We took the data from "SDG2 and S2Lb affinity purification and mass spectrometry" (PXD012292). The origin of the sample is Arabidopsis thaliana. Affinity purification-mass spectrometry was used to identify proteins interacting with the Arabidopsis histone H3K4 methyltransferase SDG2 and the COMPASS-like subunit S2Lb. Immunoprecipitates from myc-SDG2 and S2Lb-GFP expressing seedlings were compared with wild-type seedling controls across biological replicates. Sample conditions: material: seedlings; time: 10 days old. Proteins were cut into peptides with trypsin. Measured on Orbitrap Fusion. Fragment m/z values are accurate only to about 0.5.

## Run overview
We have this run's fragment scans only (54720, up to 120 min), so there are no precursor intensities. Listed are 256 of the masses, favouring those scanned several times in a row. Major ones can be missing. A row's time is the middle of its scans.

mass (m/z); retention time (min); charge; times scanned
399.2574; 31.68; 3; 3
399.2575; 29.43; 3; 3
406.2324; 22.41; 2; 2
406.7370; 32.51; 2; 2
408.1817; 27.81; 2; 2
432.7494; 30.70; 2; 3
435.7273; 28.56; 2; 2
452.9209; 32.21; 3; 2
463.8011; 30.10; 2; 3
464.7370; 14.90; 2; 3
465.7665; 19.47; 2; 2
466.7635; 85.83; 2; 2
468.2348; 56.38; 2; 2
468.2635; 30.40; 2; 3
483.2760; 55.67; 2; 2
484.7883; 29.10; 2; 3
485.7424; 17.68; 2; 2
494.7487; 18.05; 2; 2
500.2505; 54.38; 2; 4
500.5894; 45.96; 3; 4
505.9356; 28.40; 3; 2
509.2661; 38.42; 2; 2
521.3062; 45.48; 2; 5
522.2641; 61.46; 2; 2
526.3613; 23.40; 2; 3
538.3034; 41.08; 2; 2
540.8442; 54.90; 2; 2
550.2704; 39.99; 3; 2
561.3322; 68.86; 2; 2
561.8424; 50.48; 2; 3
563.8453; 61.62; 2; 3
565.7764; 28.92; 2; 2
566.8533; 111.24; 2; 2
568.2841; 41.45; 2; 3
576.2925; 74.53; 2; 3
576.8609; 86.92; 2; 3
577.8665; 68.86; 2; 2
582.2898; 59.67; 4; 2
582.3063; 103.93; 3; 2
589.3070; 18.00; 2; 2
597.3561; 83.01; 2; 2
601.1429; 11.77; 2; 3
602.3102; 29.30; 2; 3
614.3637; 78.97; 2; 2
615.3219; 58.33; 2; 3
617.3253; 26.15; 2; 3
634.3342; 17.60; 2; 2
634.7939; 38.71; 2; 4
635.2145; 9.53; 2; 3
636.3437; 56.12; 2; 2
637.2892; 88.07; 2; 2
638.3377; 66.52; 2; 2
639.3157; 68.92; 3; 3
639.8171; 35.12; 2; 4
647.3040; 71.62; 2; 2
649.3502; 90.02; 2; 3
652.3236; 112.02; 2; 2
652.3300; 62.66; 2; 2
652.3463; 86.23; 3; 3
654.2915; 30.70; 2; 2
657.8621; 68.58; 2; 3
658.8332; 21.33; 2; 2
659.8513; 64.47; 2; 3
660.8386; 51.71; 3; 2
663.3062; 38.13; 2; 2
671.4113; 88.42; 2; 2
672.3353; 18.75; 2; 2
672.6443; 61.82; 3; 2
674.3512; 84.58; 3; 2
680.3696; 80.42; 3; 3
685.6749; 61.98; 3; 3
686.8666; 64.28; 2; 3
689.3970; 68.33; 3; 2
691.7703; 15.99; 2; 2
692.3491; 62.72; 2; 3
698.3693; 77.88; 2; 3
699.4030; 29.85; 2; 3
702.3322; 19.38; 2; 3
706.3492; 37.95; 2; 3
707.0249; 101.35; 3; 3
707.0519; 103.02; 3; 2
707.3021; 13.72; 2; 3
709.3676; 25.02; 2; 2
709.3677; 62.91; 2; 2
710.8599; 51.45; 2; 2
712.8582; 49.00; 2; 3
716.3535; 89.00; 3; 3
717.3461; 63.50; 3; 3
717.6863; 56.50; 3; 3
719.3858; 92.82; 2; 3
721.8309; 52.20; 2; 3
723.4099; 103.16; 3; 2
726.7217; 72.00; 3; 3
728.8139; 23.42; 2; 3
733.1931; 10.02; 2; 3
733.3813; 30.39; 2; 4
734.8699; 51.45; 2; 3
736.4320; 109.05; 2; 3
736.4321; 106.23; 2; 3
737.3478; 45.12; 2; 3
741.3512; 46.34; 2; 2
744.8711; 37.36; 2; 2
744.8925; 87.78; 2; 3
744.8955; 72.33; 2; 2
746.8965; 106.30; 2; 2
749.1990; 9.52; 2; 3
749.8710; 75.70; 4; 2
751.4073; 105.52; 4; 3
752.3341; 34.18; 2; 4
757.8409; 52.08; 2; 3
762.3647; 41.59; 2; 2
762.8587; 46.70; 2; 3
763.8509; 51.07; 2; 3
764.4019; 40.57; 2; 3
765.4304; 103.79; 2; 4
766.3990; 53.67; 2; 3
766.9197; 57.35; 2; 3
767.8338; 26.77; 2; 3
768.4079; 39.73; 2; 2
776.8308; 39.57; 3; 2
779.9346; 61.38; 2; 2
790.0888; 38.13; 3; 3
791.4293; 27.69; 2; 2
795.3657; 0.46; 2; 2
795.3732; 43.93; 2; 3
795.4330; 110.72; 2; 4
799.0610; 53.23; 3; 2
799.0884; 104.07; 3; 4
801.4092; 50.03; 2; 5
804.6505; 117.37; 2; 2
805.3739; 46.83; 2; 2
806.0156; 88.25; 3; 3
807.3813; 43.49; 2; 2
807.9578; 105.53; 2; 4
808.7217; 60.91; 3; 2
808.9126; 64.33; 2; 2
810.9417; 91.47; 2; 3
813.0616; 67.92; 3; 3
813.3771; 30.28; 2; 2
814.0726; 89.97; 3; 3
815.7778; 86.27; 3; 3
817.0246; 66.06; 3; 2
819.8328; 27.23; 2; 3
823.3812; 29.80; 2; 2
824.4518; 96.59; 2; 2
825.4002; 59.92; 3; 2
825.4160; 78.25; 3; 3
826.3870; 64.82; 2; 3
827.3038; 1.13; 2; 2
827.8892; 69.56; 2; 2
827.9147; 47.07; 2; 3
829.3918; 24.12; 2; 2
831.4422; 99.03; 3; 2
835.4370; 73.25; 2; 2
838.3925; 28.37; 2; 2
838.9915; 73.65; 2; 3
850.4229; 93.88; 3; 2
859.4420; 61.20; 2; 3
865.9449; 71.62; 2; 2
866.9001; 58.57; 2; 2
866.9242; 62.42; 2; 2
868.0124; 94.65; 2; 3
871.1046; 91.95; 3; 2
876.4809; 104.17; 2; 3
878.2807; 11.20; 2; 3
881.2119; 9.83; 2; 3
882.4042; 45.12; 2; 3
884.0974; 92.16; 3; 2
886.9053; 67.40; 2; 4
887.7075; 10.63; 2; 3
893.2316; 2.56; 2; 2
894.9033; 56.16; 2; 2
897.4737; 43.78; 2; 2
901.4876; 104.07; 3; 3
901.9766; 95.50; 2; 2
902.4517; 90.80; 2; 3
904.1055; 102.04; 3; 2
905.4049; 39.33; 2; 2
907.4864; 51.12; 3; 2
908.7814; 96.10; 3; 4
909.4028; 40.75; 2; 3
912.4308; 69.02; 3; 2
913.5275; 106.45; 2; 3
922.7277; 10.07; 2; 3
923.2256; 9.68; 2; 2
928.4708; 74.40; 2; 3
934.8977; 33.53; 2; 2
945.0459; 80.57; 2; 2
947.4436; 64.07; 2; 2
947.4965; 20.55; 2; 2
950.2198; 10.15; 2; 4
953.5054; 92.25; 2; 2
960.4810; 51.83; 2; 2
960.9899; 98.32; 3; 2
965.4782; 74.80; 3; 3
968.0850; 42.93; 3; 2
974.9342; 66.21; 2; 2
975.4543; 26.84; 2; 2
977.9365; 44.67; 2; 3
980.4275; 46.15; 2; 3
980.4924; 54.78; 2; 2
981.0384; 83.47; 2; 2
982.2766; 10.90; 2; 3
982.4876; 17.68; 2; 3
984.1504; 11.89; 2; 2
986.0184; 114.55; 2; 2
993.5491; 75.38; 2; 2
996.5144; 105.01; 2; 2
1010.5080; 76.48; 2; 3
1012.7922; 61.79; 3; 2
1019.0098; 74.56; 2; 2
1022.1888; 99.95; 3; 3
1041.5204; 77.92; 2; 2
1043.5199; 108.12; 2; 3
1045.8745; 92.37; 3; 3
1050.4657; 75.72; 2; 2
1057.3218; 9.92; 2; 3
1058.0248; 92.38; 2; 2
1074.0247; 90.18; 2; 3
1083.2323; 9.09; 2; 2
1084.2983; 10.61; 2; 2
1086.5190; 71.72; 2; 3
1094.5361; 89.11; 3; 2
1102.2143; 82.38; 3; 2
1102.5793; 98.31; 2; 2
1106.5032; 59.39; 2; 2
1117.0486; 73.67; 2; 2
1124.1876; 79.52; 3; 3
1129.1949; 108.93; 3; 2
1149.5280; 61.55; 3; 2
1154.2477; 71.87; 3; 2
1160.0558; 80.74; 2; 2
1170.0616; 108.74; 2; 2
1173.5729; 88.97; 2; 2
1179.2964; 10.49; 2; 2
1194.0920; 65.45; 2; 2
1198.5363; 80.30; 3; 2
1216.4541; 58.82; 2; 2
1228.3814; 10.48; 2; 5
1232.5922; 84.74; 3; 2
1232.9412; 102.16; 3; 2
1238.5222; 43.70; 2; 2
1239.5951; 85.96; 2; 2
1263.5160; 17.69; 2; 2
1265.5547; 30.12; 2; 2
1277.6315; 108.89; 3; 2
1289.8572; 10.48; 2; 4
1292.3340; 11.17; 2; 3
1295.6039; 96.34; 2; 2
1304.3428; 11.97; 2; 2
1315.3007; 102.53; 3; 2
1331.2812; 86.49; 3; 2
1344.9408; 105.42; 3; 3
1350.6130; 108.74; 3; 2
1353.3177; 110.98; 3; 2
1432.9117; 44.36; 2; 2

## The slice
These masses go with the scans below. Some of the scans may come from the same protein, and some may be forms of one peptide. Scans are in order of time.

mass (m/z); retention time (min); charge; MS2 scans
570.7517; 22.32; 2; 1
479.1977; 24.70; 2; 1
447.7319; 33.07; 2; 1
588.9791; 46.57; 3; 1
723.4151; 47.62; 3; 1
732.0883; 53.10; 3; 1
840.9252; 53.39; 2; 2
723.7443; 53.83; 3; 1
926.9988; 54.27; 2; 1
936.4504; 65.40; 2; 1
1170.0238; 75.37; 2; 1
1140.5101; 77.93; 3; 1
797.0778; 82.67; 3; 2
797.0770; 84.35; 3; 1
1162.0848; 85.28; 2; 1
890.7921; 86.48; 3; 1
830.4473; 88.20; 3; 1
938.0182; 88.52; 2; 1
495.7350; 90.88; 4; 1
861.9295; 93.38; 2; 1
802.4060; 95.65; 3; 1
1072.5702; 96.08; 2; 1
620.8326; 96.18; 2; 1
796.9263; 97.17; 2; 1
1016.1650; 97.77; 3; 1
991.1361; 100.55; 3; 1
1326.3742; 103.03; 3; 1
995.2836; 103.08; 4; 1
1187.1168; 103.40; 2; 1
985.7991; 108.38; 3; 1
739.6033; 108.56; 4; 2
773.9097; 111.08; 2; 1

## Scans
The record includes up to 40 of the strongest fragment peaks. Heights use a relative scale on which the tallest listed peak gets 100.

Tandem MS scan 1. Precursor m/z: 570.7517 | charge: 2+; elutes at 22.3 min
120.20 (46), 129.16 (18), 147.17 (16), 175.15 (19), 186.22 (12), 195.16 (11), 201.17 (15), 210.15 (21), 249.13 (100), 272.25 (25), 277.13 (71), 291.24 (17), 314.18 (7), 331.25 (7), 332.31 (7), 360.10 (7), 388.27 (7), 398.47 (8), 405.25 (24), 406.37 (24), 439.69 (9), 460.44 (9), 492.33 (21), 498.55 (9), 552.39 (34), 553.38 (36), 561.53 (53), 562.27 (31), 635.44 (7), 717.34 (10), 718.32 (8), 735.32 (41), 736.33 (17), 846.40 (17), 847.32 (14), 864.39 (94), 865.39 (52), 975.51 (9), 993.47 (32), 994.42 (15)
Shortlist:
#1 FEEW(ox)QNSGK | 75%
Protein: Uncharacterized protein (AXX17_At5g42130, A0A178UIR5), if the peptide is right
Annotation:
249.13,a(2)+
864.39,y(7)+
277.13,b(2)+
561.53,parent-H2O++
865.39,y(7)+ M+1
735.32,y(6)+
993.47,y(8)+
405.25,y(4)+
129.16,y(1)-H2O+
846.40,y(7)-H2O+
291.24,y(3)+
147.17,y(1)+
186.22,y(2)-H2O+
717.34,y(6)-H2O+
975.51,y(8)-H2O+

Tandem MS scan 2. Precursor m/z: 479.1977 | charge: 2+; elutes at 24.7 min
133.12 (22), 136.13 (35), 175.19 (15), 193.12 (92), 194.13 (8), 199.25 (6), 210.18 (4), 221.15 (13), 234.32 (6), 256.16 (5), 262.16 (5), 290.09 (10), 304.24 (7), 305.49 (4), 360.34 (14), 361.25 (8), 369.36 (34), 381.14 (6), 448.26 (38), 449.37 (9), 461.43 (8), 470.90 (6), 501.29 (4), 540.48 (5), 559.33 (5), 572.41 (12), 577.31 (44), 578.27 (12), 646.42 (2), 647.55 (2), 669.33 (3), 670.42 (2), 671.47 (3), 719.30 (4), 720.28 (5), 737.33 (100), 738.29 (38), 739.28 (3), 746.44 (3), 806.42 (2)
Shortlist:
#1 GYC(cam)ESWR | 99%
Protein: Uncharacterized protein (AXX17_At5g42130, A0A178UIR5)
Annotation:
737.33,y(5)+
193.12,a(2)+
577.31,y(4)+
448.26,y(3)+
738.29,y(5)+ M+1
136.13,immonium Y
369.36,y(5)++
175.19,y(1)+
360.34,y(5)-H2O++
221.15,b(2)+
578.27,y(4)+ M+1
449.37,y(3)+ M+1
361.25,y(2)+
381.14,b(3)+
559.33,y(4)-H2O+
720.28,y(5)-NH3+
719.30,y(5)-H2O+

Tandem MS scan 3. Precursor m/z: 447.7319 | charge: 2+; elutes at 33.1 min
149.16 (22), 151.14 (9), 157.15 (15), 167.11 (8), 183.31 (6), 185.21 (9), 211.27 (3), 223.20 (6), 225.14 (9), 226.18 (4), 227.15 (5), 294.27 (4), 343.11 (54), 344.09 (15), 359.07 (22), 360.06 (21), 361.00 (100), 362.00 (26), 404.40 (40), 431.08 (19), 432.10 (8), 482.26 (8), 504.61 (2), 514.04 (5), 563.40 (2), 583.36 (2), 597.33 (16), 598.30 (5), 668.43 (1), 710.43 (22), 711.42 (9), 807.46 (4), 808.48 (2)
Shortlist:
#1 SPLDTSFK | 99%
Protein: Alpha carbonic anhydrase 1, chloroplastic (ACA1, O04846)
Annotation:
404.40,y(7)++
710.43,y(6)+
597.33,y(5)+
157.15,a(2)+
185.21,b(2)+
711.42,y(6)+ M+1
482.26,y(4)+
167.11,b(2)-H2O+
598.30,y(5)+ M+1
807.46,y(7)+
294.27,y(2)+
808.48,y(7)+ M+1
583.36,b(6)-H2O+

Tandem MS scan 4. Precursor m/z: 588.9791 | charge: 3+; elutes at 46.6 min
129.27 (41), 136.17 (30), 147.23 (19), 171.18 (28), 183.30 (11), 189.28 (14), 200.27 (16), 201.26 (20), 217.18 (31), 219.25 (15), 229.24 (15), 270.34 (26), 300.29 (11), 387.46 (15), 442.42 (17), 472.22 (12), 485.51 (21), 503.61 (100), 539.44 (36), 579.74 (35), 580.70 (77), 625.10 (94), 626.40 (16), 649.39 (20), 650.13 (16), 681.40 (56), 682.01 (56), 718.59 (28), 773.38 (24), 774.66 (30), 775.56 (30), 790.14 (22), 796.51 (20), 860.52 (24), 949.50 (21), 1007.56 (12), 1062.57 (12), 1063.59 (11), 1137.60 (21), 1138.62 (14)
Shortlist:
#1 TDLGLKPAPVM(ox)ASFSSK | 99%
Protein: Subtilisin-like protease SBT5.3 (AIR3, Q9ZSP5)
Annotation:
217.18,b(2)+
718.59,y(14)++
773.38,y(7)+
1137.60,y(11)+
485.51,y(9)++
796.51,b(8)+
649.39,b(13)++
147.23,y(1)+
626.40,y(6)+
387.46,y(7)++
1138.62,y(11)+ M+1

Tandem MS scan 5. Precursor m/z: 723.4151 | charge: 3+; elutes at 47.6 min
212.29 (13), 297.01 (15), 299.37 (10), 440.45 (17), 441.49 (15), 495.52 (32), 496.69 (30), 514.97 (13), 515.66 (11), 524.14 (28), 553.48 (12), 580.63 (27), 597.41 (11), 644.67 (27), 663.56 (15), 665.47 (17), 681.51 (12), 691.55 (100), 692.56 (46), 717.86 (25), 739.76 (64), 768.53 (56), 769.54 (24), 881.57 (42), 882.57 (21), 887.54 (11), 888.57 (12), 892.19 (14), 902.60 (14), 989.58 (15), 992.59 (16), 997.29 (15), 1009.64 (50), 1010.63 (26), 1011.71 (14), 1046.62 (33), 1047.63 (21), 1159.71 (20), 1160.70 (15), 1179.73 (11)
Shortlist:
#1 AGRPIPVPNSGIQISQLGHVK | 99%
Protein: Chloroplast stem-loop binding protein of 41 kDa b, chloroplastic (CSP41B, Q9SA52)
Annotation:
739.76,y(14)++
768.53,y(7)+
1009.64,y(9)+
881.57,y(8)+
1046.62,b(11)+
495.52,b(10)++
524.14,b(11)++
580.63,b(12)++
644.67,b(13)++
1010.63,y(9)+ M+1
717.86,parent-H2O+++
769.54,y(7)+ M+1
1047.63,b(11)+ M+1
882.57,y(8)+ M+1
1159.71,b(12)+
440.45,y(4)+
992.59,y(9)-NH3+
1160.70,b(12)+ M+1
989.58,b(10)+
297.01,b(6)++
902.60,b(9)+
514.97,b(11)-H2O++
553.48,y(5)+
681.51,y(6)+
1179.73,y(11)+

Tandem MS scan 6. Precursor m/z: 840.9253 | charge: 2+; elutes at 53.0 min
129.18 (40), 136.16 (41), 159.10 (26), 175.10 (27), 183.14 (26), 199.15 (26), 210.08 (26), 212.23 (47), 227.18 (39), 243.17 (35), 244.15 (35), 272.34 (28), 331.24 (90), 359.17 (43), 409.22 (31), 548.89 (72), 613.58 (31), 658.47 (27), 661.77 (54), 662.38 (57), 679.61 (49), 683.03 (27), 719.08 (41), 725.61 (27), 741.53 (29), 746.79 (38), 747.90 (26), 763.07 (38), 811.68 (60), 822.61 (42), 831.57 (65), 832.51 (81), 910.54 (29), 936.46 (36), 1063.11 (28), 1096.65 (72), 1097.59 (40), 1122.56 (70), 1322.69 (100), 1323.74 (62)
Shortlist:
#1 (+26)-AGGFPEPEIVHYNPK | 90%
Protein: Chloroplast stem-loop binding protein of 41 kDa b, chloroplastic (CSP41B, Q9SA52)
Annotation:
1322.69,y(11)+
331.24,a(4)+
1096.65,y(9)+
548.89,y(9)++
661.77,y(11)++
212.23,b(3)+
359.17,b(4)+
136.16,immonium Y
1097.59,y(9)+ M+1
129.18,y(1)-H2O+
613.58,y(10)++
658.47,y(5)+

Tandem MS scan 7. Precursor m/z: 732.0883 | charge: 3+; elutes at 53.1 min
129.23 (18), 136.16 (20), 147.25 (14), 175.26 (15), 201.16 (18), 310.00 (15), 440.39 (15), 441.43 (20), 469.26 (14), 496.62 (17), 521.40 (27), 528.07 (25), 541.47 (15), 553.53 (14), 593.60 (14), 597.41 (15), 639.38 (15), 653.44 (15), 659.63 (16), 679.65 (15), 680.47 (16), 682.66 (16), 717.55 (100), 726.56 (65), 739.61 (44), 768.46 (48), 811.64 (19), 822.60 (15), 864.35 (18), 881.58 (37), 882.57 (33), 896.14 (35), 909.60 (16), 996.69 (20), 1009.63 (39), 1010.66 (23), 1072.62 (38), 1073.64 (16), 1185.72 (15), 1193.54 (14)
Relative to scan 5, the neutral mass is about 26.02 Da heavier. The peaks in common include scan 5's y(4)+, y(7)+, y(8)+, y(9)+ and y(14)++. Moved by the same mass, divided by the ion's charge: that scan's b(6)++ to 310.00, b(11)+ to 1072.62, b(12)+ to 1185.72, b(12)++ to 593.60.
Shortlist:
#1 (+26)-AGRPIPVPNSGIQISQLGHVK | 55%
Protein: Chloroplast stem-loop binding protein of 41 kDa b, chloroplastic (CSP41B, Q9SA52), if the peptide is right
Annotation:
717.55,b(7)+
768.46,y(7)+
739.61,y(14)++
1009.63,y(9)+
1072.62,b(11)+
881.58,y(8)+
521.40,b(5)+
528.07,b(11)-H2O++
1010.66,y(9)+ M+1
441.43,y(8)++
129.23,y(1)-H2O+
1073.64,b(11)+ M+1
310.00,b(6)++
1185.72,b(12)+
440.39,y(4)+
553.53,y(5)+ or y(10)-NH3++
147.25,y(1)+
593.60,b(12)++

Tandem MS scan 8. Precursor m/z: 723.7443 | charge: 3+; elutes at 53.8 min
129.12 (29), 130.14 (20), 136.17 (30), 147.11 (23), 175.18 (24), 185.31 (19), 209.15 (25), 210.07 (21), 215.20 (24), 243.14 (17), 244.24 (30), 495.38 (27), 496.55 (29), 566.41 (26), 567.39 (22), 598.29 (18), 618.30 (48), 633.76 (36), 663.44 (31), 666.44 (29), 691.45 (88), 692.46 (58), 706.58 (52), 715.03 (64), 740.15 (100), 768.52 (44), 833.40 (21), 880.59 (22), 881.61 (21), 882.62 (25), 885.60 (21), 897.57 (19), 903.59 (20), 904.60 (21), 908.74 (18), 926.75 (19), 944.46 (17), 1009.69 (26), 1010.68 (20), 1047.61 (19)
Compared with scan 5, this peptide measures about 0.99 Da heavier. Recurring here: scan 5's y(7)+, y(8)+, y(9)+ and y(14)++.
Shortlist:
#1 AGRPIPVPN(deam)SGIQISQLGHVK | 90%
Protein: Chloroplast stem-loop binding protein of 41 kDa b, chloroplastic (CSP41B, Q9SA52)
Annotation:
740.15,y(14)++
691.45,b(7)+ or y(13)++
768.52,y(7)+
633.76,y(12)++
663.44,y(6)-H2O+
129.12,b(2)+
495.38,b(5)+
1009.69,y(9)+
147.11,y(1)+
881.61,y(8)+
903.59,b(9)+
1010.68,y(9)+ M+1
1047.61,b(11)+

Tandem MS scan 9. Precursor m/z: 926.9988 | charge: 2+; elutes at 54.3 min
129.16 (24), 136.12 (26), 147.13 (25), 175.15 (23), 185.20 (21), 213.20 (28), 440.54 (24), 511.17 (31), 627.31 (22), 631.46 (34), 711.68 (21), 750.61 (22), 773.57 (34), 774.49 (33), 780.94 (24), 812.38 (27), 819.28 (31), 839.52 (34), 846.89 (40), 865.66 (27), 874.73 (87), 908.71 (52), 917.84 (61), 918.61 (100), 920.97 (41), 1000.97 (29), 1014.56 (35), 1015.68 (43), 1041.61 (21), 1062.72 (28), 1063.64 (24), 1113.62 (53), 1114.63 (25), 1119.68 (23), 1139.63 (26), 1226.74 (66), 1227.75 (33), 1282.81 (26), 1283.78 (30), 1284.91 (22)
Shortlist:
#1 QAEQAVIVLQQNQDLR | 90%
Protein: Probable starch synthase 4, chloroplastic/amyloplastic (SS4, Q0WVX5)
Annotation:
1226.74,y(10)+
917.84,parent-H2O++
1113.62,y(9)+
1014.56,y(8)+
773.57,y(6)+
839.52,b(8)+
1227.75,y(10)+ M+1
511.17,b(5)-NH3+
1062.72,b(10)-H2O+
1114.63,y(9)+ M+1
175.15,y(1)+
627.31,b(6)+

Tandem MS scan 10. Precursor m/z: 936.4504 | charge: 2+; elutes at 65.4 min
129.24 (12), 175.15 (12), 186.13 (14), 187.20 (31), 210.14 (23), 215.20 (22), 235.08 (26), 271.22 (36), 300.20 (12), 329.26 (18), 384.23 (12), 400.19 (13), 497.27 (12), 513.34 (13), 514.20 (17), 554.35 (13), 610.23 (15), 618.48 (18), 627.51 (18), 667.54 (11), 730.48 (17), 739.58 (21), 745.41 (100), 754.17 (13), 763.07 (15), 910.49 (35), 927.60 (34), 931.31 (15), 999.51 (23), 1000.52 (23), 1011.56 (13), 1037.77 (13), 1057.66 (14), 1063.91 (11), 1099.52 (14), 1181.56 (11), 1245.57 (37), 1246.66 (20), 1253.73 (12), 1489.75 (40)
Shortlist:
#1 TINANIGMFGTM(ox)KEITD | 98%
Protein: ATP synthase subunit b, chloroplastic (atpF, P56759)
Annotation:
1245.57,y(11)+
910.49,y(8)+
927.60,parent-H2O++
187.20,a(2)+
235.08,y(2)+
215.20,b(2)+
1246.66,y(11)+ M+1
627.51,b(6)+
329.26,b(3)+
514.20,b(5)+
610.23,b(6)-NH3+
763.07,b(14)++
1057.66,y(9)+
400.19,b(4)+
497.27,b(5)-NH3+
667.54,b(7)-NH3+

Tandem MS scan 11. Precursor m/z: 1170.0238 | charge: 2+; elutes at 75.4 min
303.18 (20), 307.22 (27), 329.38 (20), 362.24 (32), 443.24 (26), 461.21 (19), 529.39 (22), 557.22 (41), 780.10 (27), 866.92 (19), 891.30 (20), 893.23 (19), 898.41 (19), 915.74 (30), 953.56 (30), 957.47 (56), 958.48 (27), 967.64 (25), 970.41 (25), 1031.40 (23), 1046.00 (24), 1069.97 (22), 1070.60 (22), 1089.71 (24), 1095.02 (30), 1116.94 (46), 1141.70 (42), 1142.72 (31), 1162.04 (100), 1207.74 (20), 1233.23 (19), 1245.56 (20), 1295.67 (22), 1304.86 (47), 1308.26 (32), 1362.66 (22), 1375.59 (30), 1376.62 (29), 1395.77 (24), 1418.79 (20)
Shortlist:
#1 METVGSETEAYAIADTISYC(cam)K | 90%
Protein: ATP-dependent Clp protease proteolytic subunit-related protein 1, chloroplastic (CLPR1, Q9XJ35)
Annotation:
957.47,y(8)+
1304.86,y(11)+
1141.70,y(10)+
557.22,y(4)+
362.24,b(3)+
1142.72,y(10)+ M+1
1375.59,y(12)+
1376.62,y(12)+ M+1
307.22,y(2)+
958.48,y(8)+ M+1
443.24,b(4)-H2O+
1070.60,y(9)+
461.21,b(4)+

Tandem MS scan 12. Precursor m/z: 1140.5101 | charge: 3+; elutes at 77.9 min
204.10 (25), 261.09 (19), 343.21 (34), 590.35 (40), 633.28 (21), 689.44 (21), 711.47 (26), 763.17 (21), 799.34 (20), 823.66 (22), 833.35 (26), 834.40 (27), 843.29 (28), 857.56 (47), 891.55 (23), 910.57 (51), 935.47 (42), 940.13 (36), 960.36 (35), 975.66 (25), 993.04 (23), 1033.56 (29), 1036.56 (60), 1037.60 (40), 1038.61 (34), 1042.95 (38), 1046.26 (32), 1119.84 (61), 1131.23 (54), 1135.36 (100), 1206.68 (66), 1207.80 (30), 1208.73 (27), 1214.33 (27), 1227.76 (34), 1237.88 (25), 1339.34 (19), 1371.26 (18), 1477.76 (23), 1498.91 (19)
Shortlist:
#1 IHYM(ox)APNIYC(cam)C(cam)GAGTAADTEAVTDMVSSQLR isolated at M+1 | 75%
#2 IH(ox)YMAPNIYC(cam)C(cam)GAGTAADTEAVTDMVSSQLR isolated at M+1 | 5%
Too few site-determining ions to place the modification firmly.
Protein: Uridine kinase (AT9943_LOCUS12204, A0A7G2EPP1) (or a close relative)
Annotation, taking the likeliest candidate:
1206.68,y(11)+
1036.56,y(9)+
935.47,y(8)+
590.35,y(5)+
1037.60,y(9)+ M+1
1207.80,y(11)+ M+1
1033.56,b(19)-H2O++
843.29,b(7)+
711.47,b(11)-H2O++ or b(6)-H2O+
689.44,y(6)+

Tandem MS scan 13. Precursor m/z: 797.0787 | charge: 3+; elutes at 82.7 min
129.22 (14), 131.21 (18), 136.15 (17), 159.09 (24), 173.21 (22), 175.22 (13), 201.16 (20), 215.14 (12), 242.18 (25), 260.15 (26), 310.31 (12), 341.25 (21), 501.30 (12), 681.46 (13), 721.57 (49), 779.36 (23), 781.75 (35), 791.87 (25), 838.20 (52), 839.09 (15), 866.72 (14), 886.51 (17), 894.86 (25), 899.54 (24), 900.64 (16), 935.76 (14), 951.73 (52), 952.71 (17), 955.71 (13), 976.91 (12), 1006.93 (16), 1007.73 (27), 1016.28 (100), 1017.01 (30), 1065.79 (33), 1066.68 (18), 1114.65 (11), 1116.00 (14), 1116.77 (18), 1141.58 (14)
Shortlist:
#1 SATVENLIEAGYHSW(ox)SNLLLR | 60%
#2 SATVENLIEAGYH(ox)SWSNLLLR | 15%
Too few site-determining ions to place the modification firmly.
Protein: Uncharacterized protein (AXX17_At5g42130, A0A178UIR5), if the peptide is right
Annotation, taking the likeliest candidate:
1016.28,y(17)++
838.20,y(14)++ or b(15)++
951.73,y(16)++
781.75,y(13)++
1065.79,y(18)++
260.15,b(3)+
242.18,b(3)-H2O+
894.86,y(15)++
159.09,b(2)+
899.54,y(7)-H2O+
341.25,b(4)-H2O+
201.16,y(3)++
136.15,immonium Y
900.64,y(7)-H2O+ M+1
1116.00,y(19)++
1141.58,y(9)+
175.22,y(1)+
681.46,y(11)++

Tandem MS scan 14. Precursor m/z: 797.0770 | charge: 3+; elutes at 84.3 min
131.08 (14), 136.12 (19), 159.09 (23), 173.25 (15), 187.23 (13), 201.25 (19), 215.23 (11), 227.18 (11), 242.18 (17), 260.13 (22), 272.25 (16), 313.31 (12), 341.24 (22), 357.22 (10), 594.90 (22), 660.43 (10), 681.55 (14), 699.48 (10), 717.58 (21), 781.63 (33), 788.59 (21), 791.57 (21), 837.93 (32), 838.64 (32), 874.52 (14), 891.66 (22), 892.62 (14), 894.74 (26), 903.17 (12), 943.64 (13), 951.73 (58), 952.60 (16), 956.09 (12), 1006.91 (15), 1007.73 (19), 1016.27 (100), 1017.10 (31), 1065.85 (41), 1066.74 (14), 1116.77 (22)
Shortlist:
#1 SATVENLIEAGYHSW(ox)SNLLLR | 25%
#2 SATVENLIEAGYH(ox)SWSNLLLR | 10%
Too few site-determining ions to place the modification firmly.
Protein: Uncharacterized protein (AXX17_At5g42130, A0A178UIR5), if the peptide is right
Annotation, taking the likeliest candidate:
1016.27,y(17)++
951.73,y(16)++
1065.85,y(18)++
781.63,y(13)++
837.93,y(14)++ or b(15)++
894.74,y(15)++
159.09,b(2)+
260.13,b(3)+
341.24,b(4)-H2O+
136.12,immonium Y
201.25,y(3)++
242.18,b(3)-H2O+
131.08,a(2)+
681.55,y(11)++

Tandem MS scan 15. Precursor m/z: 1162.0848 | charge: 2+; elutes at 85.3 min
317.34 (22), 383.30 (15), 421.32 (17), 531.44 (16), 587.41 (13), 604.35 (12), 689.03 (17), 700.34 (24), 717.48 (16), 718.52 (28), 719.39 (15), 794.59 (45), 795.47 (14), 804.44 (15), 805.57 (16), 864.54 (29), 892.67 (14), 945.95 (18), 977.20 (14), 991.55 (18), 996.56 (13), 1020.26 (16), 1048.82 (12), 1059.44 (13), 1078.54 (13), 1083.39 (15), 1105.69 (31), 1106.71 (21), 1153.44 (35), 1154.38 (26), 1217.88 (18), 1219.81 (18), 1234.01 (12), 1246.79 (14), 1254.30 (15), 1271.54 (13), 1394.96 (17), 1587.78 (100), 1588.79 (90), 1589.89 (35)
Shortlist:
#1 YIGSLTTPPC(cam)SENVSWTILGK | 90%
Protein: Alpha carbonic anhydrase 1, chloroplastic (ACA1, O04846)
Annotation:
1587.78,y(14)+
1588.79,y(14)+ M+1
794.59,y(14)++
1153.44,parent-H2O++
718.52,b(7)-H2O+
700.34,y(6)-NH3+
317.34,y(3)+
421.32,b(4)+
805.57,a(8)+
531.44,y(5)+
717.48,y(6)+
804.44,y(7)+
719.39,b(7)-H2O+ M+1

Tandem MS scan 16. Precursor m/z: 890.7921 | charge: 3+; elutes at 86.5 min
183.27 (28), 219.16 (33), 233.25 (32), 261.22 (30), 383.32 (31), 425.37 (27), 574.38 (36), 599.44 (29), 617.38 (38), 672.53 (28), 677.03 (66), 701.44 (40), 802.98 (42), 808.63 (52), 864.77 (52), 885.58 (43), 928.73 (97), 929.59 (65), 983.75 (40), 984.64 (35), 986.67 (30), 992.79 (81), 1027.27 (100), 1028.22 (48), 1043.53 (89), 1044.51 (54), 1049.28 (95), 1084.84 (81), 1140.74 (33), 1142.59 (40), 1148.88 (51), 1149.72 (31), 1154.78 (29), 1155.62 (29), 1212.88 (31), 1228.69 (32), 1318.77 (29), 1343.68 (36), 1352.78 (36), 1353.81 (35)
Shortlist:
#1 VFQQALQGAIGTLN(deam)SC(cam)LSNELHLR | 45%
#2 VFQQALQGAIGTLNSC(cam)LSN(deam)ELHLR | 40%
Too few site-determining ions to place the modification firmly.
Protein: ATP synthase subunit b, chloroplastic (atpF, P56759)
Annotation, taking the likeliest candidate:
928.73,y(17)++
1049.28,y(19)++
1084.84,y(20)++
992.79,y(18)++
864.77,y(15)++
1148.88,y(21)++
1343.68,y(11)+
574.38,b(5)+
219.16,a(2)+
1228.69,y(10)+
1212.88,y(22)++
672.53,y(11)++
425.37,y(3)+

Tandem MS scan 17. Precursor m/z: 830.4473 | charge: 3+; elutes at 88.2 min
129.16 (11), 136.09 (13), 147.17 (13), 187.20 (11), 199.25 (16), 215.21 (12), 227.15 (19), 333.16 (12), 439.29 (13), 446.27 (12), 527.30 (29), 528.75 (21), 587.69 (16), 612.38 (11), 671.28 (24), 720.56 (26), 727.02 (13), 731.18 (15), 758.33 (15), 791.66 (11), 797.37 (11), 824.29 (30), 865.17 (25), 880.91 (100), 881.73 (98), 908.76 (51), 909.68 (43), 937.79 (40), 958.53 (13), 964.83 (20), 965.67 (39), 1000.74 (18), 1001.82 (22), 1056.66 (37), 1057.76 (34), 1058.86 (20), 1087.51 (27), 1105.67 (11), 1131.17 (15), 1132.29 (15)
Shortlist:
#1 LLFNAISGTSMSC(cam)PHISGIAGLLK isolated at M+2 | 90%
Protein: Subtilisin-like protease SBT5.3 (AIR3, Q9ZSP5)
Annotation:
908.76,b(17)++ or y(18)++
937.79,b(18)++
1087.51,y(11)-H2O+
865.17,y(17)++ or b(16)++
671.28,y(7)+
964.83,y(19)++
227.15,b(2)+
1000.74,y(20)++
1131.17,y(22)++
758.33,y(8)+
147.17,y(1)+
1105.67,y(11)+ or b(22)-H2O++
187.20,y(3)++

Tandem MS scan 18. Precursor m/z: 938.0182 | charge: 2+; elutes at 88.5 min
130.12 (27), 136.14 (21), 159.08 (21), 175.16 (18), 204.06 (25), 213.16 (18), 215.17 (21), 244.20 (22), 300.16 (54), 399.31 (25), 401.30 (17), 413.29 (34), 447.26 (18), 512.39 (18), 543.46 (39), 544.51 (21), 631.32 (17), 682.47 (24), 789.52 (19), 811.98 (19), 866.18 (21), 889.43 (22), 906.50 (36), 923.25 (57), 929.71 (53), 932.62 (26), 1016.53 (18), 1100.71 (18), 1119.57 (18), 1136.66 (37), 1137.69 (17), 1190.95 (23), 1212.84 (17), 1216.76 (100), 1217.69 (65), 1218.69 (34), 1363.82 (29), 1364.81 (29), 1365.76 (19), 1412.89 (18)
Shortlist:
#1 GELIVM(ox)PYNVSLPVSLK | 90%
Protein: Probable galactinol--sucrose galactosyltransferase 6 (RFS6, Q8RX87)
Annotation:
1216.76,y(11)+
1217.69,y(11)+ M+1
300.16,b(3)+
543.46,y(5)+
413.29,b(4)+
1363.82,y(12)+
1364.81,y(12)+ M+1
130.12,y(1)-NH3+
682.47,y(12)++
159.08,a(2)+
136.14,immonium Y
512.39,b(5)+
1119.57,y(10)+
1016.53,b(9)-NH3+
631.32,a(6)+

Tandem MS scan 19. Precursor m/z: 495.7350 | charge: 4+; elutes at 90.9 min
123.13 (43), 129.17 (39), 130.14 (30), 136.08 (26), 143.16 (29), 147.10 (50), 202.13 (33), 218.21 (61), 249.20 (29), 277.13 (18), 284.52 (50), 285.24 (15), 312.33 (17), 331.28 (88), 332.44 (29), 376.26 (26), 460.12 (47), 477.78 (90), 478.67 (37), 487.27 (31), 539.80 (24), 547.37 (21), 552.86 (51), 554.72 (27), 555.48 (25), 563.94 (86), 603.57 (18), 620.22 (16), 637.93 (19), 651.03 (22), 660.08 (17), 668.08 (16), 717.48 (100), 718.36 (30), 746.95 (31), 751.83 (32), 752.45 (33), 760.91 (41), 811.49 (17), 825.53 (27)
Shortlist:
#1 TISDGISGSGGDDRDSEIAK | 90%
Protein: hypothetical protein (AT9943_LOCUS2883, A0A7G2DY29)
Annotation:
717.48,b(15)++
331.28,y(3)+
218.21,y(2)+
147.10,y(1)+
460.12,y(4)+
760.91,b(16)++
129.17,y(1)-H2O+
825.53,b(17)++
651.03,b(14)-H2O++
547.37,y(5)+
660.08,b(14)++

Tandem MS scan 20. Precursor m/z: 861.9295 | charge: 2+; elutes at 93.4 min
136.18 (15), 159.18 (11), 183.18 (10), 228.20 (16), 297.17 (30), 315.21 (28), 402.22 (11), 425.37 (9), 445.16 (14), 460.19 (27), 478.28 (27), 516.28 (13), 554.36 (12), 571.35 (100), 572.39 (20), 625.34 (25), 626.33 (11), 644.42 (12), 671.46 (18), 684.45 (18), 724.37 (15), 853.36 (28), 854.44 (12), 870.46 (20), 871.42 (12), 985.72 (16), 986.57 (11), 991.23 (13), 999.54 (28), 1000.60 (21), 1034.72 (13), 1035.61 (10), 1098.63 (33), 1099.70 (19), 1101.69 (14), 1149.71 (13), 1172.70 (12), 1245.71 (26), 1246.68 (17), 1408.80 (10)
Shortlist: unassigned

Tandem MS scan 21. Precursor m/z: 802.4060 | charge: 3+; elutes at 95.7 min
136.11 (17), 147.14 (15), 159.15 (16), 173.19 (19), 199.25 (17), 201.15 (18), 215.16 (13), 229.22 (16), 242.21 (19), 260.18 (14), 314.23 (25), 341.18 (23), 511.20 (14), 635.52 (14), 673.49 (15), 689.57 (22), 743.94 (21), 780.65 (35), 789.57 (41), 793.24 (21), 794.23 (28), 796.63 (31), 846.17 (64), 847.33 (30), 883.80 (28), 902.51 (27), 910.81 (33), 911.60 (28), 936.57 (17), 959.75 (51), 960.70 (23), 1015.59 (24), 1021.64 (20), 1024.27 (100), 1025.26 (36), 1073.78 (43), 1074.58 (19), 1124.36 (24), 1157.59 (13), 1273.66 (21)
Shortlist:
#1 SATVENLIEAGYHSW(diox)SNLLLR | 75%
Protein: Uncharacterized protein (AXX17_At5g42130, A0A178UIR5), if the peptide is right
Annotation:
1024.27,y(17)++
846.17,y(14)++ or b(15)++
959.75,y(16)++
1073.78,y(18)++
789.57,y(13)++
796.63,parent-H2O+++
902.51,y(15)++
1124.36,y(19)++
341.18,b(4)-H2O+
689.57,y(11)++
242.21,b(3)-H2O+
201.15,y(3)++
136.11,immonium Y
159.15,b(2)+
260.18,b(3)+
1157.59,y(9)+

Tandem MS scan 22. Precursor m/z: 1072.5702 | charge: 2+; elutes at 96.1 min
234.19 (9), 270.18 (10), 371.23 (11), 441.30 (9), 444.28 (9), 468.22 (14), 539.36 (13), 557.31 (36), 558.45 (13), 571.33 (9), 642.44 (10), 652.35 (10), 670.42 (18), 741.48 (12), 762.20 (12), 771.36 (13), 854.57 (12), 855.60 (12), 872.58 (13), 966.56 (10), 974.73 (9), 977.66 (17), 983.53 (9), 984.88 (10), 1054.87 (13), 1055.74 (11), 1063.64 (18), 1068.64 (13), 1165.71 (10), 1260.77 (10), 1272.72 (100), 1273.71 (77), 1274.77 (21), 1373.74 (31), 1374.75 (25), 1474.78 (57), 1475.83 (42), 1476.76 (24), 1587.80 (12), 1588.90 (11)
Shortlist:
#1 GIVTDAITTPVVNTSAYFFK | 99%
Protein: Cystathionine gamma-synthase 1, chloroplastic (CGS1, P55217)
Annotation:
1272.72,y(11)+
1273.71,y(11)+ M+1
1474.78,y(13)+
1475.83,y(13)+ M+1
557.31,b(6)+
1373.74,y(12)+
1374.75,y(12)+ M+1
1063.64,parent-H2O++
670.42,b(7)+
977.66,y(8)+
468.22,b(5)-H2O+
539.36,b(6)-H2O+
872.58,b(9)+
558.45,b(6)+ M+1
1068.64,b(11)+
771.36,b(8)+
1587.80,y(14)+
854.57,b(9)-H2O+
1588.90,y(14)+ M+1
371.23,b(4)+
642.44,a(7)+
652.35,b(7)-H2O+
270.18,b(3)+
441.30,y(3)+

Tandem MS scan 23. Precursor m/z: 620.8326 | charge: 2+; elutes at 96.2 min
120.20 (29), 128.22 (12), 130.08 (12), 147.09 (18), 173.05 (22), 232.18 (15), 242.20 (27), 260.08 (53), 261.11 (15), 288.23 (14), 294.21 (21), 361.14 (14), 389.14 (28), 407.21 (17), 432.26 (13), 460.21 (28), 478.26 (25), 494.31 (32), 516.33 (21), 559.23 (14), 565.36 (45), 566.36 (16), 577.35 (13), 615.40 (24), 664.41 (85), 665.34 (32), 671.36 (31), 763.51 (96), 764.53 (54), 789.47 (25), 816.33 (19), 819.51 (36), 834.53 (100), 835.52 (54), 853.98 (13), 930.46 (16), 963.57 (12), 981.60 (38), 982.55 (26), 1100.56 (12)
Shortlist:
#1 DGSFAVVASLFK | 99%
Protein: Alpha carbonic anhydrase 1, chloroplastic (ACA1, O04846)
Annotation:
834.53,y(8)+
763.51,y(7)+
664.41,y(6)+
764.53,y(7)+ M+1
835.52,y(8)+ M+1
260.08,b(3)+
565.36,y(5)+
981.60,y(9)+
665.34,y(6)+ M+1
494.31,y(4)+
120.20,immonium F
389.14,b(4)-H2O+
460.21,b(5)-H2O+
242.20,b(3)-H2O+
982.55,y(9)+ M+1
478.26,b(5)+
173.05,b(2)+
294.21,y(2)+
816.33,b(9)-H2O+
147.09,y(1)+
407.21,b(4)+ or y(3)+
566.36,y(5)+ M+1
232.18,a(3)+
559.23,b(6)-H2O+
577.35,b(6)+
963.57,y(9)-H2O+
130.08,y(1)-NH3+

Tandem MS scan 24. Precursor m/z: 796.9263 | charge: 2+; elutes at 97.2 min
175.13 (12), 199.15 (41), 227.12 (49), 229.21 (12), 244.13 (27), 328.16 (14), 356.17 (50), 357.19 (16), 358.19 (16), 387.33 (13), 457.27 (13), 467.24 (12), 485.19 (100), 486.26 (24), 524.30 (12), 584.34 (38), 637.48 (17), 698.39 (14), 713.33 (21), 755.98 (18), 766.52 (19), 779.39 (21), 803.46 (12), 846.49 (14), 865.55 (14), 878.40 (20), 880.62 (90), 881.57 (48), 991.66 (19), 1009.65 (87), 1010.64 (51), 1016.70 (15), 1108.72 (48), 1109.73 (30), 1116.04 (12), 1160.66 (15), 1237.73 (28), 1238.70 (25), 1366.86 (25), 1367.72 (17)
Shortlist:
#1 (+26)-EAEEVEPILEALPK | 90%
Protein: Chloroplast stem-loop binding protein of 41 kDa b, chloroplastic (CSP41B, Q9SA52)
Annotation:
485.19,b(4)+
880.62,y(8)+
1009.65,y(9)+
1010.64,y(9)+ M+1
356.17,b(3)+
227.12,b(2)+
881.57,y(8)+ M+1
1108.72,y(10)+
199.15,a(2)+
584.34,b(5)+
1109.73,y(10)+ M+1
1237.73,y(11)+
244.13,y(2)+
1366.86,y(12)+
1238.70,y(11)+ M+1
486.26,b(4)+ M+1
713.33,b(6)+
991.66,y(9)-H2O+
766.52,y(7)-NH3+
1367.72,y(12)+ M+1
328.16,a(3)+
457.27,a(4)+
467.24,b(4)-H2O+

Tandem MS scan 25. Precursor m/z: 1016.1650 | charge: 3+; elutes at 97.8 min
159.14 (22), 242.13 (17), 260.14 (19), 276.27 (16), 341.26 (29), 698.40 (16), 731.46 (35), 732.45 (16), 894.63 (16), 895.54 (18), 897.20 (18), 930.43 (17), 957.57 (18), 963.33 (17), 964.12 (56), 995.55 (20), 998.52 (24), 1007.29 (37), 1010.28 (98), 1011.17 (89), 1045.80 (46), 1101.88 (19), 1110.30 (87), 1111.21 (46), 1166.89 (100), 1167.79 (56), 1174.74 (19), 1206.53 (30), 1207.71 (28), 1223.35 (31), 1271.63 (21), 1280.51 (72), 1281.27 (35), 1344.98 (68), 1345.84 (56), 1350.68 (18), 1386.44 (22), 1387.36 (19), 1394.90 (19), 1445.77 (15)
Shortlist:
#1 SATVENLIEAGYHSWSNLLLRGEDDEK | 99%
Protein: Uncharacterized protein (AXX17_At5g42130, A0A178UIR5)
Annotation:
1166.89,y(20)++
1110.30,y(19)++
1280.51,y(22)++
1344.98,y(23)++
1045.80,y(18)++
1223.35,y(21)++
1206.53,b(22)++
341.26,b(4)-H2O+
1386.44,b(25)++
260.14,b(3)+
957.57,b(9)+
897.20,y(23)+++
242.13,b(3)-H2O+
930.43,b(17)++
698.40,b(7)-NH3+
276.27,y(2)+

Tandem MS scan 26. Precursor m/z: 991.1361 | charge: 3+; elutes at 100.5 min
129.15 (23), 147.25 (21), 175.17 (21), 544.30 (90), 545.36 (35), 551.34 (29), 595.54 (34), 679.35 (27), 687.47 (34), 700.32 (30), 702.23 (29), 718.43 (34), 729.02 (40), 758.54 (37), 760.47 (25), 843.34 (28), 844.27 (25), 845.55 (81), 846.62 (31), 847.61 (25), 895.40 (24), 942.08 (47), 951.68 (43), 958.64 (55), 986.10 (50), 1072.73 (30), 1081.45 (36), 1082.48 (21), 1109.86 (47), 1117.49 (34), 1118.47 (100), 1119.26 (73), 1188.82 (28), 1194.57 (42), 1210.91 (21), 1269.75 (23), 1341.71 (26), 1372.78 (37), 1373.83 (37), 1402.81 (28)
Shortlist:
#1 KTC(cam)DGM(ox)DAWIFDIDDTLLSTIPYHK | 99%
Protein: Uncharacterized protein (AXX17_At5g42130, A0A178UIR5)
Annotation:
544.30,y(4)+
845.55,y(7)+
958.64,y(8)+
942.08,b(16)-H2O++
1194.57,b(10)+
729.02,b(12)++
758.54,y(6)+
1081.45,b(9)+
545.36,y(4)+ M+1
846.62,y(7)+ M+1
702.23,y(12)++
843.34,b(14)++
1402.81,y(12)+
1341.71,b(11)+
895.40,b(8)+
129.15,y(1)-H2O+
1269.75,y(11)-H2O+
1082.48,b(9)+ M+1
147.25,y(1)+

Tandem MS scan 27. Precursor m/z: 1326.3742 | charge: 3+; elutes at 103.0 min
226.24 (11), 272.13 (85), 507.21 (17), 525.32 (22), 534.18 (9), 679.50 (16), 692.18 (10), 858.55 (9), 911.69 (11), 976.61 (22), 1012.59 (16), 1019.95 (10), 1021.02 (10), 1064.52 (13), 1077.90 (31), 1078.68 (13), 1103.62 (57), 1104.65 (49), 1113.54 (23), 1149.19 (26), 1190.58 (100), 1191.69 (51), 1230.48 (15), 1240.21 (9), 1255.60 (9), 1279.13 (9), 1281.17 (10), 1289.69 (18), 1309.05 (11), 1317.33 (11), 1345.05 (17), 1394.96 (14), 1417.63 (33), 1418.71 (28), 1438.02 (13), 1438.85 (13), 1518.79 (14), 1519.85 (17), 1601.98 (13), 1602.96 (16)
Shortlist:
#1 GPSIVAPQILKPDITAPGVSVIAAYTGAVSPTNEQFDPR | 90%
Protein: Subtilisin-like protease SBT5.3 (AIR3, Q9ZSP5)
Annotation:
1190.58,y(10)+
272.13,y(2)+
1103.62,y(9)+
1191.69,y(10)+ M+1
1417.63,y(13)+
1077.90,b(22)++
1418.71,y(13)+ M+1
1113.54,b(23)++ or y(32)-H2O+++
525.32,b(6)+
976.61,b(10)+
1289.69,y(11)+
1345.05,b(28)++
1602.96,b(16)+ M+1
1230.48,b(25)++
1518.79,y(14)+
1601.98,b(16)+
1438.02,b(30)++
1021.02,b(21)++
1281.17,b(26)++
534.18,y(4)+

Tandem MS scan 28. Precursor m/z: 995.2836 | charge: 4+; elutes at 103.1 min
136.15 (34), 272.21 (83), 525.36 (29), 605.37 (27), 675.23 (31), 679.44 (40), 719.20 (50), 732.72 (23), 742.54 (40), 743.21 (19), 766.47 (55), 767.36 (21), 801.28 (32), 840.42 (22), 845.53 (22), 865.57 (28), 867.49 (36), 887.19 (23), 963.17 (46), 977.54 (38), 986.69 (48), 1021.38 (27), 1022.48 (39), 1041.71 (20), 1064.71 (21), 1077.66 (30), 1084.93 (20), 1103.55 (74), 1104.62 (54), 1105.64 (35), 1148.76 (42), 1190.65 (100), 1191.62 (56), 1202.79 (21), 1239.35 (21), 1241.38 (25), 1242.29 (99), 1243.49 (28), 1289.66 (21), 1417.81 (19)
Shortlist:
#1 GPSIVAPQILKPDITAPGVSVIAAYTGAVSPTNEQFDPR isolated at M+1 | 90%
Protein: Subtilisin-like protease SBT5.3 (AIR3, Q9ZSP5)
Annotation:
1190.65,y(10)+
272.21,y(2)+
1103.55,y(9)+
1191.62,y(10)+ M+1
1148.76,b(24)++
136.15,immonium Y
1077.66,b(22)++
525.36,b(6)+
1021.38,b(21)++
605.37,b(7)-NH3+
845.53,b(9)-H2O+
1289.66,y(11)+
1417.81,y(13)+

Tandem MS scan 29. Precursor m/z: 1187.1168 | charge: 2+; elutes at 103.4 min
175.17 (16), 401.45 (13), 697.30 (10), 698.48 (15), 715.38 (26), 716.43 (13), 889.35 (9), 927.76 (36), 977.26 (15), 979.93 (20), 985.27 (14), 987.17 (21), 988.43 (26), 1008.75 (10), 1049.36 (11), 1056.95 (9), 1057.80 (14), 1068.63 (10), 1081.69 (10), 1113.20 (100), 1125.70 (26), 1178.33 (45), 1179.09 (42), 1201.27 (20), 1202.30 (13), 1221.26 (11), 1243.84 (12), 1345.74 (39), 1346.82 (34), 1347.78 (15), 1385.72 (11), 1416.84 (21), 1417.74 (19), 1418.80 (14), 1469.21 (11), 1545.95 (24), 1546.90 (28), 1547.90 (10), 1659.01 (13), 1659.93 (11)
Shortlist:
#1 SATVENLIEAGYHSWSNLLLR | 99%
Protein: Uncharacterized protein (AXX17_At5g42130, A0A178UIR5)
Annotation:
1178.33,parent-H2O++
1345.74,y(11)+
1346.82,y(11)+ M+1
1546.90,y(13)+ M+1
1125.70,y(9)+
988.43,y(8)+
715.38,b(7)+ or y(6)+
1545.95,y(13)+
987.17,b(18)++
1416.84,y(12)+
1417.74,y(12)+ M+1
175.17,y(1)+
698.48,b(7)-NH3+ or y(6)-NH3+
1057.80,y(18)++
1659.01,y(14)+
401.45,y(3)+
1659.93,y(14)+ M+1
1385.72,b(13)+
697.30,b(7)-H2O+
1068.63,b(11)-NH3+

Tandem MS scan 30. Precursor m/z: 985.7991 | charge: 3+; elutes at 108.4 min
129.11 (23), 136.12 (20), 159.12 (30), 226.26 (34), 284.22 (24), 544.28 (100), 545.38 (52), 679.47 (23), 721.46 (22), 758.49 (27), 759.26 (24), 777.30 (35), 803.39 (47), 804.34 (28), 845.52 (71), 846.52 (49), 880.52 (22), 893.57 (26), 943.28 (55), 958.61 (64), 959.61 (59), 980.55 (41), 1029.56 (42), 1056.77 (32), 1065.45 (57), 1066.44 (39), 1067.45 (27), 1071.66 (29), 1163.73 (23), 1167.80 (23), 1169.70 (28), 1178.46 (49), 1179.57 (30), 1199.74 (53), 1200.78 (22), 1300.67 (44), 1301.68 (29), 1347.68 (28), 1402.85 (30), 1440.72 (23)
Against scan 26, this peptide measures about 16.01 Da lighter. Recurring here: that scan's y(4)+, y(6)+, y(7)+, y(8)+ and y(12)+. Shifted by that mass: scan 26's b(9)+ to 1065.45, b(10)+ to 1178.46.
Shortlist:
#1 KTC(cam)DGMDAWIFDIDDTLLSTIPYHK | 90%
Protein: Uncharacterized protein (AXX17_At5g42130, A0A178UIR5)
Annotation:
544.28,y(4)+
845.52,y(7)+
958.61,y(8)+
1065.45,b(9)+
943.28,b(16)++ or y(24)+++
1178.46,b(10)+
846.52,y(7)+ M+1
1066.44,b(9)+ M+1
777.30,b(13)++
1179.57,b(10)+ M+1
159.12,immonium W
1402.85,y(12)+
1071.66,y(9)+
758.49,y(6)+
284.22,y(2)+
129.11,y(1)-H2O+
1440.72,b(12)+
880.52,y(15)-H2O++
136.12,immonium Y

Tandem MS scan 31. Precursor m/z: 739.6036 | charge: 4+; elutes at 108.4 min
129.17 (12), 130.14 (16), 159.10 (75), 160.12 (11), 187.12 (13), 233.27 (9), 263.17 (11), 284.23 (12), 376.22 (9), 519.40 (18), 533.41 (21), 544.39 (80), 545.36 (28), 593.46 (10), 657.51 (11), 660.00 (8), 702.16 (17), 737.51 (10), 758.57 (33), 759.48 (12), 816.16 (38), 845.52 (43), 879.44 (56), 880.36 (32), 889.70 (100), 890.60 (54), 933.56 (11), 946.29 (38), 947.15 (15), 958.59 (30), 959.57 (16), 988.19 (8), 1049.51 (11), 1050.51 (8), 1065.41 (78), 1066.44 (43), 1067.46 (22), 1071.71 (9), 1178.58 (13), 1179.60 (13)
Same neutral mass as scan 30, in a different charge state and at about the same time. The peaks in common include that scan's b(9)+, b(10)+, y(2)+, y(4)+, y(7)+, y(8)+ and y(9)+.
Shortlist:
#1 KTC(cam)DGMDAWIFDIDDTLLSTIPYHK | 99%
Protein: Uncharacterized protein (AXX17_At5g42130, A0A178UIR5)
Annotation:
889.70,y(15)++
544.39,y(4)+
1065.41,b(9)+
159.10,immonium W
879.44,b(8)+
845.52,y(7)+
1066.44,b(9)+ M+1
946.29,y(16)++
816.16,y(14)++
758.57,y(6)+ or y(13)++
880.36,b(8)+ M+1
958.59,y(8)+
545.36,y(4)+ M+1
533.41,b(9)++
702.16,y(12)++
130.14,y(1)-NH3+
959.57,y(8)+ M+1
1178.58,b(10)+
129.17,y(1)-H2O+
284.23,y(2)+
657.51,y(5)+
593.46,y(15)+++
1071.71,y(9)+

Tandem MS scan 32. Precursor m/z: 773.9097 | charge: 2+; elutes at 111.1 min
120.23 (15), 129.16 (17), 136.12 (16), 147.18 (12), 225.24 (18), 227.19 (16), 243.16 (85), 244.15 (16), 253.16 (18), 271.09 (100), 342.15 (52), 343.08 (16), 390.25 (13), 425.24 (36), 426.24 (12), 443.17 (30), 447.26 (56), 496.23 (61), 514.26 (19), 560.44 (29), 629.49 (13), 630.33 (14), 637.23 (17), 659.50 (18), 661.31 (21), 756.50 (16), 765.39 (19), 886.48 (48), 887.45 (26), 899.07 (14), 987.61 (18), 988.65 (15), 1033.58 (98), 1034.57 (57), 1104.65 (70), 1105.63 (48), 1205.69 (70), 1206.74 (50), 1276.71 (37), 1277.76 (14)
Shortlist:
#1 (ac)-DLATAFLNVLGNEK | 80%
Protein: Chloroplast stem-loop binding protein of 41 kDa b, chloroplastic (CSP41B, Q9SA52), if the peptide is right
Annotation:
271.09,b(2)+
1033.58,y(9)+
243.16,a(2)+
1205.69,y(11)+
1104.65,y(10)+
496.23,b(5)-H2O+
1034.57,y(9)+ M+1
447.26,y(4)+
342.15,b(3)+
1206.74,y(11)+ M+1
886.48,y(8)+
1105.63,y(10)+ M+1
1276.71,y(12)+
425.24,b(4)-H2O+
443.17,b(4)+
560.44,y(5)+
887.45,y(8)+ M+1
661.31,b(6)+
514.26,b(5)+
987.61,b(9)+
659.50,y(6)+
253.16,b(2)-H2O+
129.16,y(1)-H2O+
756.50,b(7)-H2O+ or y(7)-NH3+
988.65,b(9)+ M+1
120.23,immonium F
1277.76,y(12)+ M+1
390.25,y(3)+
426.24,b(4)-H2O+ M+1
147.18,y(1)+

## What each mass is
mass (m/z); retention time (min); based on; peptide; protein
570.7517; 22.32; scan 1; FEEW(ox)QNSGK (uncertain); Uncharacterized protein (A0A178UIR5), if the peptide is right
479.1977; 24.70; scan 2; GYC(cam)ESWR; Uncharacterized protein (A0A178UIR5)
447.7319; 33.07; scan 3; SPLDTSFK; ACA1
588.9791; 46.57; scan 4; TDLGLKPAPVM(ox)ASFSSK; AIR3
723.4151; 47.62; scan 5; AGRPIPVPNSGIQISQLGHVK; CSP41B
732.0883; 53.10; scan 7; (+26)-AGRPIPVPNSGIQISQLGHVK (uncertain); CSP41B, if the peptide is right
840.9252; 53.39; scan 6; (+26)-AGGFPEPEIVHYNPK; CSP41B
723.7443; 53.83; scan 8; AGRPIPVPN(deam)SGIQISQLGHVK; CSP41B
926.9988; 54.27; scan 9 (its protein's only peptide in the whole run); QAEQAVIVLQQNQDLR; SS4 (rests on one peptide)
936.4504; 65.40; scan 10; TINANIGMFGTM(ox)KEITD; atpF
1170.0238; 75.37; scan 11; METVGSETEAYAIADTISYC(cam)K; CLPR1
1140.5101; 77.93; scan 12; IHYM(ox)APNIYC(cam)C(cam)GAGTAADTEAVTDMVSSQLR isolated at M+1 (site uncertain); Uridine kinase (A0A7G2EPP1) (or a close relative)
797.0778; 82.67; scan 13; SATVENLIEAGYHSW(ox)SNLLLR (uncertain); Uncharacterized protein (A0A178UIR5), if the peptide is right
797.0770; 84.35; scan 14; SATVENLIEAGYHSW(ox)SNLLLR (only a guess); Uncharacterized protein (A0A178UIR5), if the peptide is right
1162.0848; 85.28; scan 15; YIGSLTTPPC(cam)SENVSWTILGK; ACA1
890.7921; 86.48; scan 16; VFQQALQGAIGTLN(deam)SC(cam)LSNELHLR (site uncertain); atpF
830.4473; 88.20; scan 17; LLFNAISGTSMSC(cam)PHISGIAGLLK isolated at M+2; AIR3
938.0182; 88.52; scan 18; GELIVM(ox)PYNVSLPVSLK; RFS6
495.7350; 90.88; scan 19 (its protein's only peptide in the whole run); TISDGISGSGGDDRDSEIAK; hypothetical protein (A0A7G2DY29) (rests on one peptide)
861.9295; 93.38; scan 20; unassigned; -
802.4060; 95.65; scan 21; SATVENLIEAGYHSW(diox)SNLLLR (uncertain); Uncharacterized protein (A0A178UIR5), if the peptide is right
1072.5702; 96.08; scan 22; GIVTDAITTPVVNTSAYFFK; CGS1
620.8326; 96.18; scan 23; DGSFAVVASLFK; ACA1
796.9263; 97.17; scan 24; (+26)-EAEEVEPILEALPK; CSP41B
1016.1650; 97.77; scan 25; SATVENLIEAGYHSWSNLLLRGEDDEK; Uncharacterized protein (A0A178UIR5)
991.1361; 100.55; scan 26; KTC(cam)DGM(ox)DAWIFDIDDTLLSTIPYHK; Uncharacterized protein (A0A178UIR5)
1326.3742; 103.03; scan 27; GPSIVAPQILKPDITAPGVSVIAAYTGAVSPTNEQFDPR; AIR3
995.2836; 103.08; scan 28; GPSIVAPQILKPDITAPGVSVIAAYTGAVSPTNEQFDPR isolated at M+1; AIR3
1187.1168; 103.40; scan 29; SATVENLIEAGYHSWSNLLLR; Uncharacterized protein (A0A178UIR5)
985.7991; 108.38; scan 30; KTC(cam)DGMDAWIFDIDDTLLSTIPYHK; Uncharacterized protein (A0A178UIR5)
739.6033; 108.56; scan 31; KTC(cam)DGMDAWIFDIDDTLLSTIPYHK; Uncharacterized protein (A0A178UIR5)
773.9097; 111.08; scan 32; (ac)-DLATAFLNVLGNEK (uncertain); CSP41B, if the peptide is right

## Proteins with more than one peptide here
- Scans 2, 25, 26, 29, 30 and 31: 4 peptides of Uncharacterized protein (AXX17_At5g42130, A0A178UIR5). These scans cover residues 54-60, 114-138 and 194-220 of its 272 residues. Scans 1, 13, 14 and 21 may belong here too.
- Scans 3, 15 and 23: 3 peptides of Alpha carbonic anhydrase 1, chloroplastic (ACA1, O04846). These scans cover residues 145-156, 207-227 and 241-248 of its 284 residues.
- Scans 4, 17, 27 and 28: 3 peptides of Subtilisin-like protease SBT5.3 (AIR3, Q9ZSP5). These scans cover residues 495-550 and 552-575 of its 772 residues.
- Scans 5, 6, 8 and 24: 3 peptides of Chloroplast stem-loop binding protein of 41 kDa b, chloroplastic (CSP41B, Q9SA52). These scans cover residues 141-154, 231-251 and 291-305 of its 378 residues. Scans 7 and 32 may belong here too.
- Scans 10 and 16: 2 peptides of ATP synthase subunit b, chloroplastic (atpF, P56759). These scans cover residues 144-184 of its 184 residues.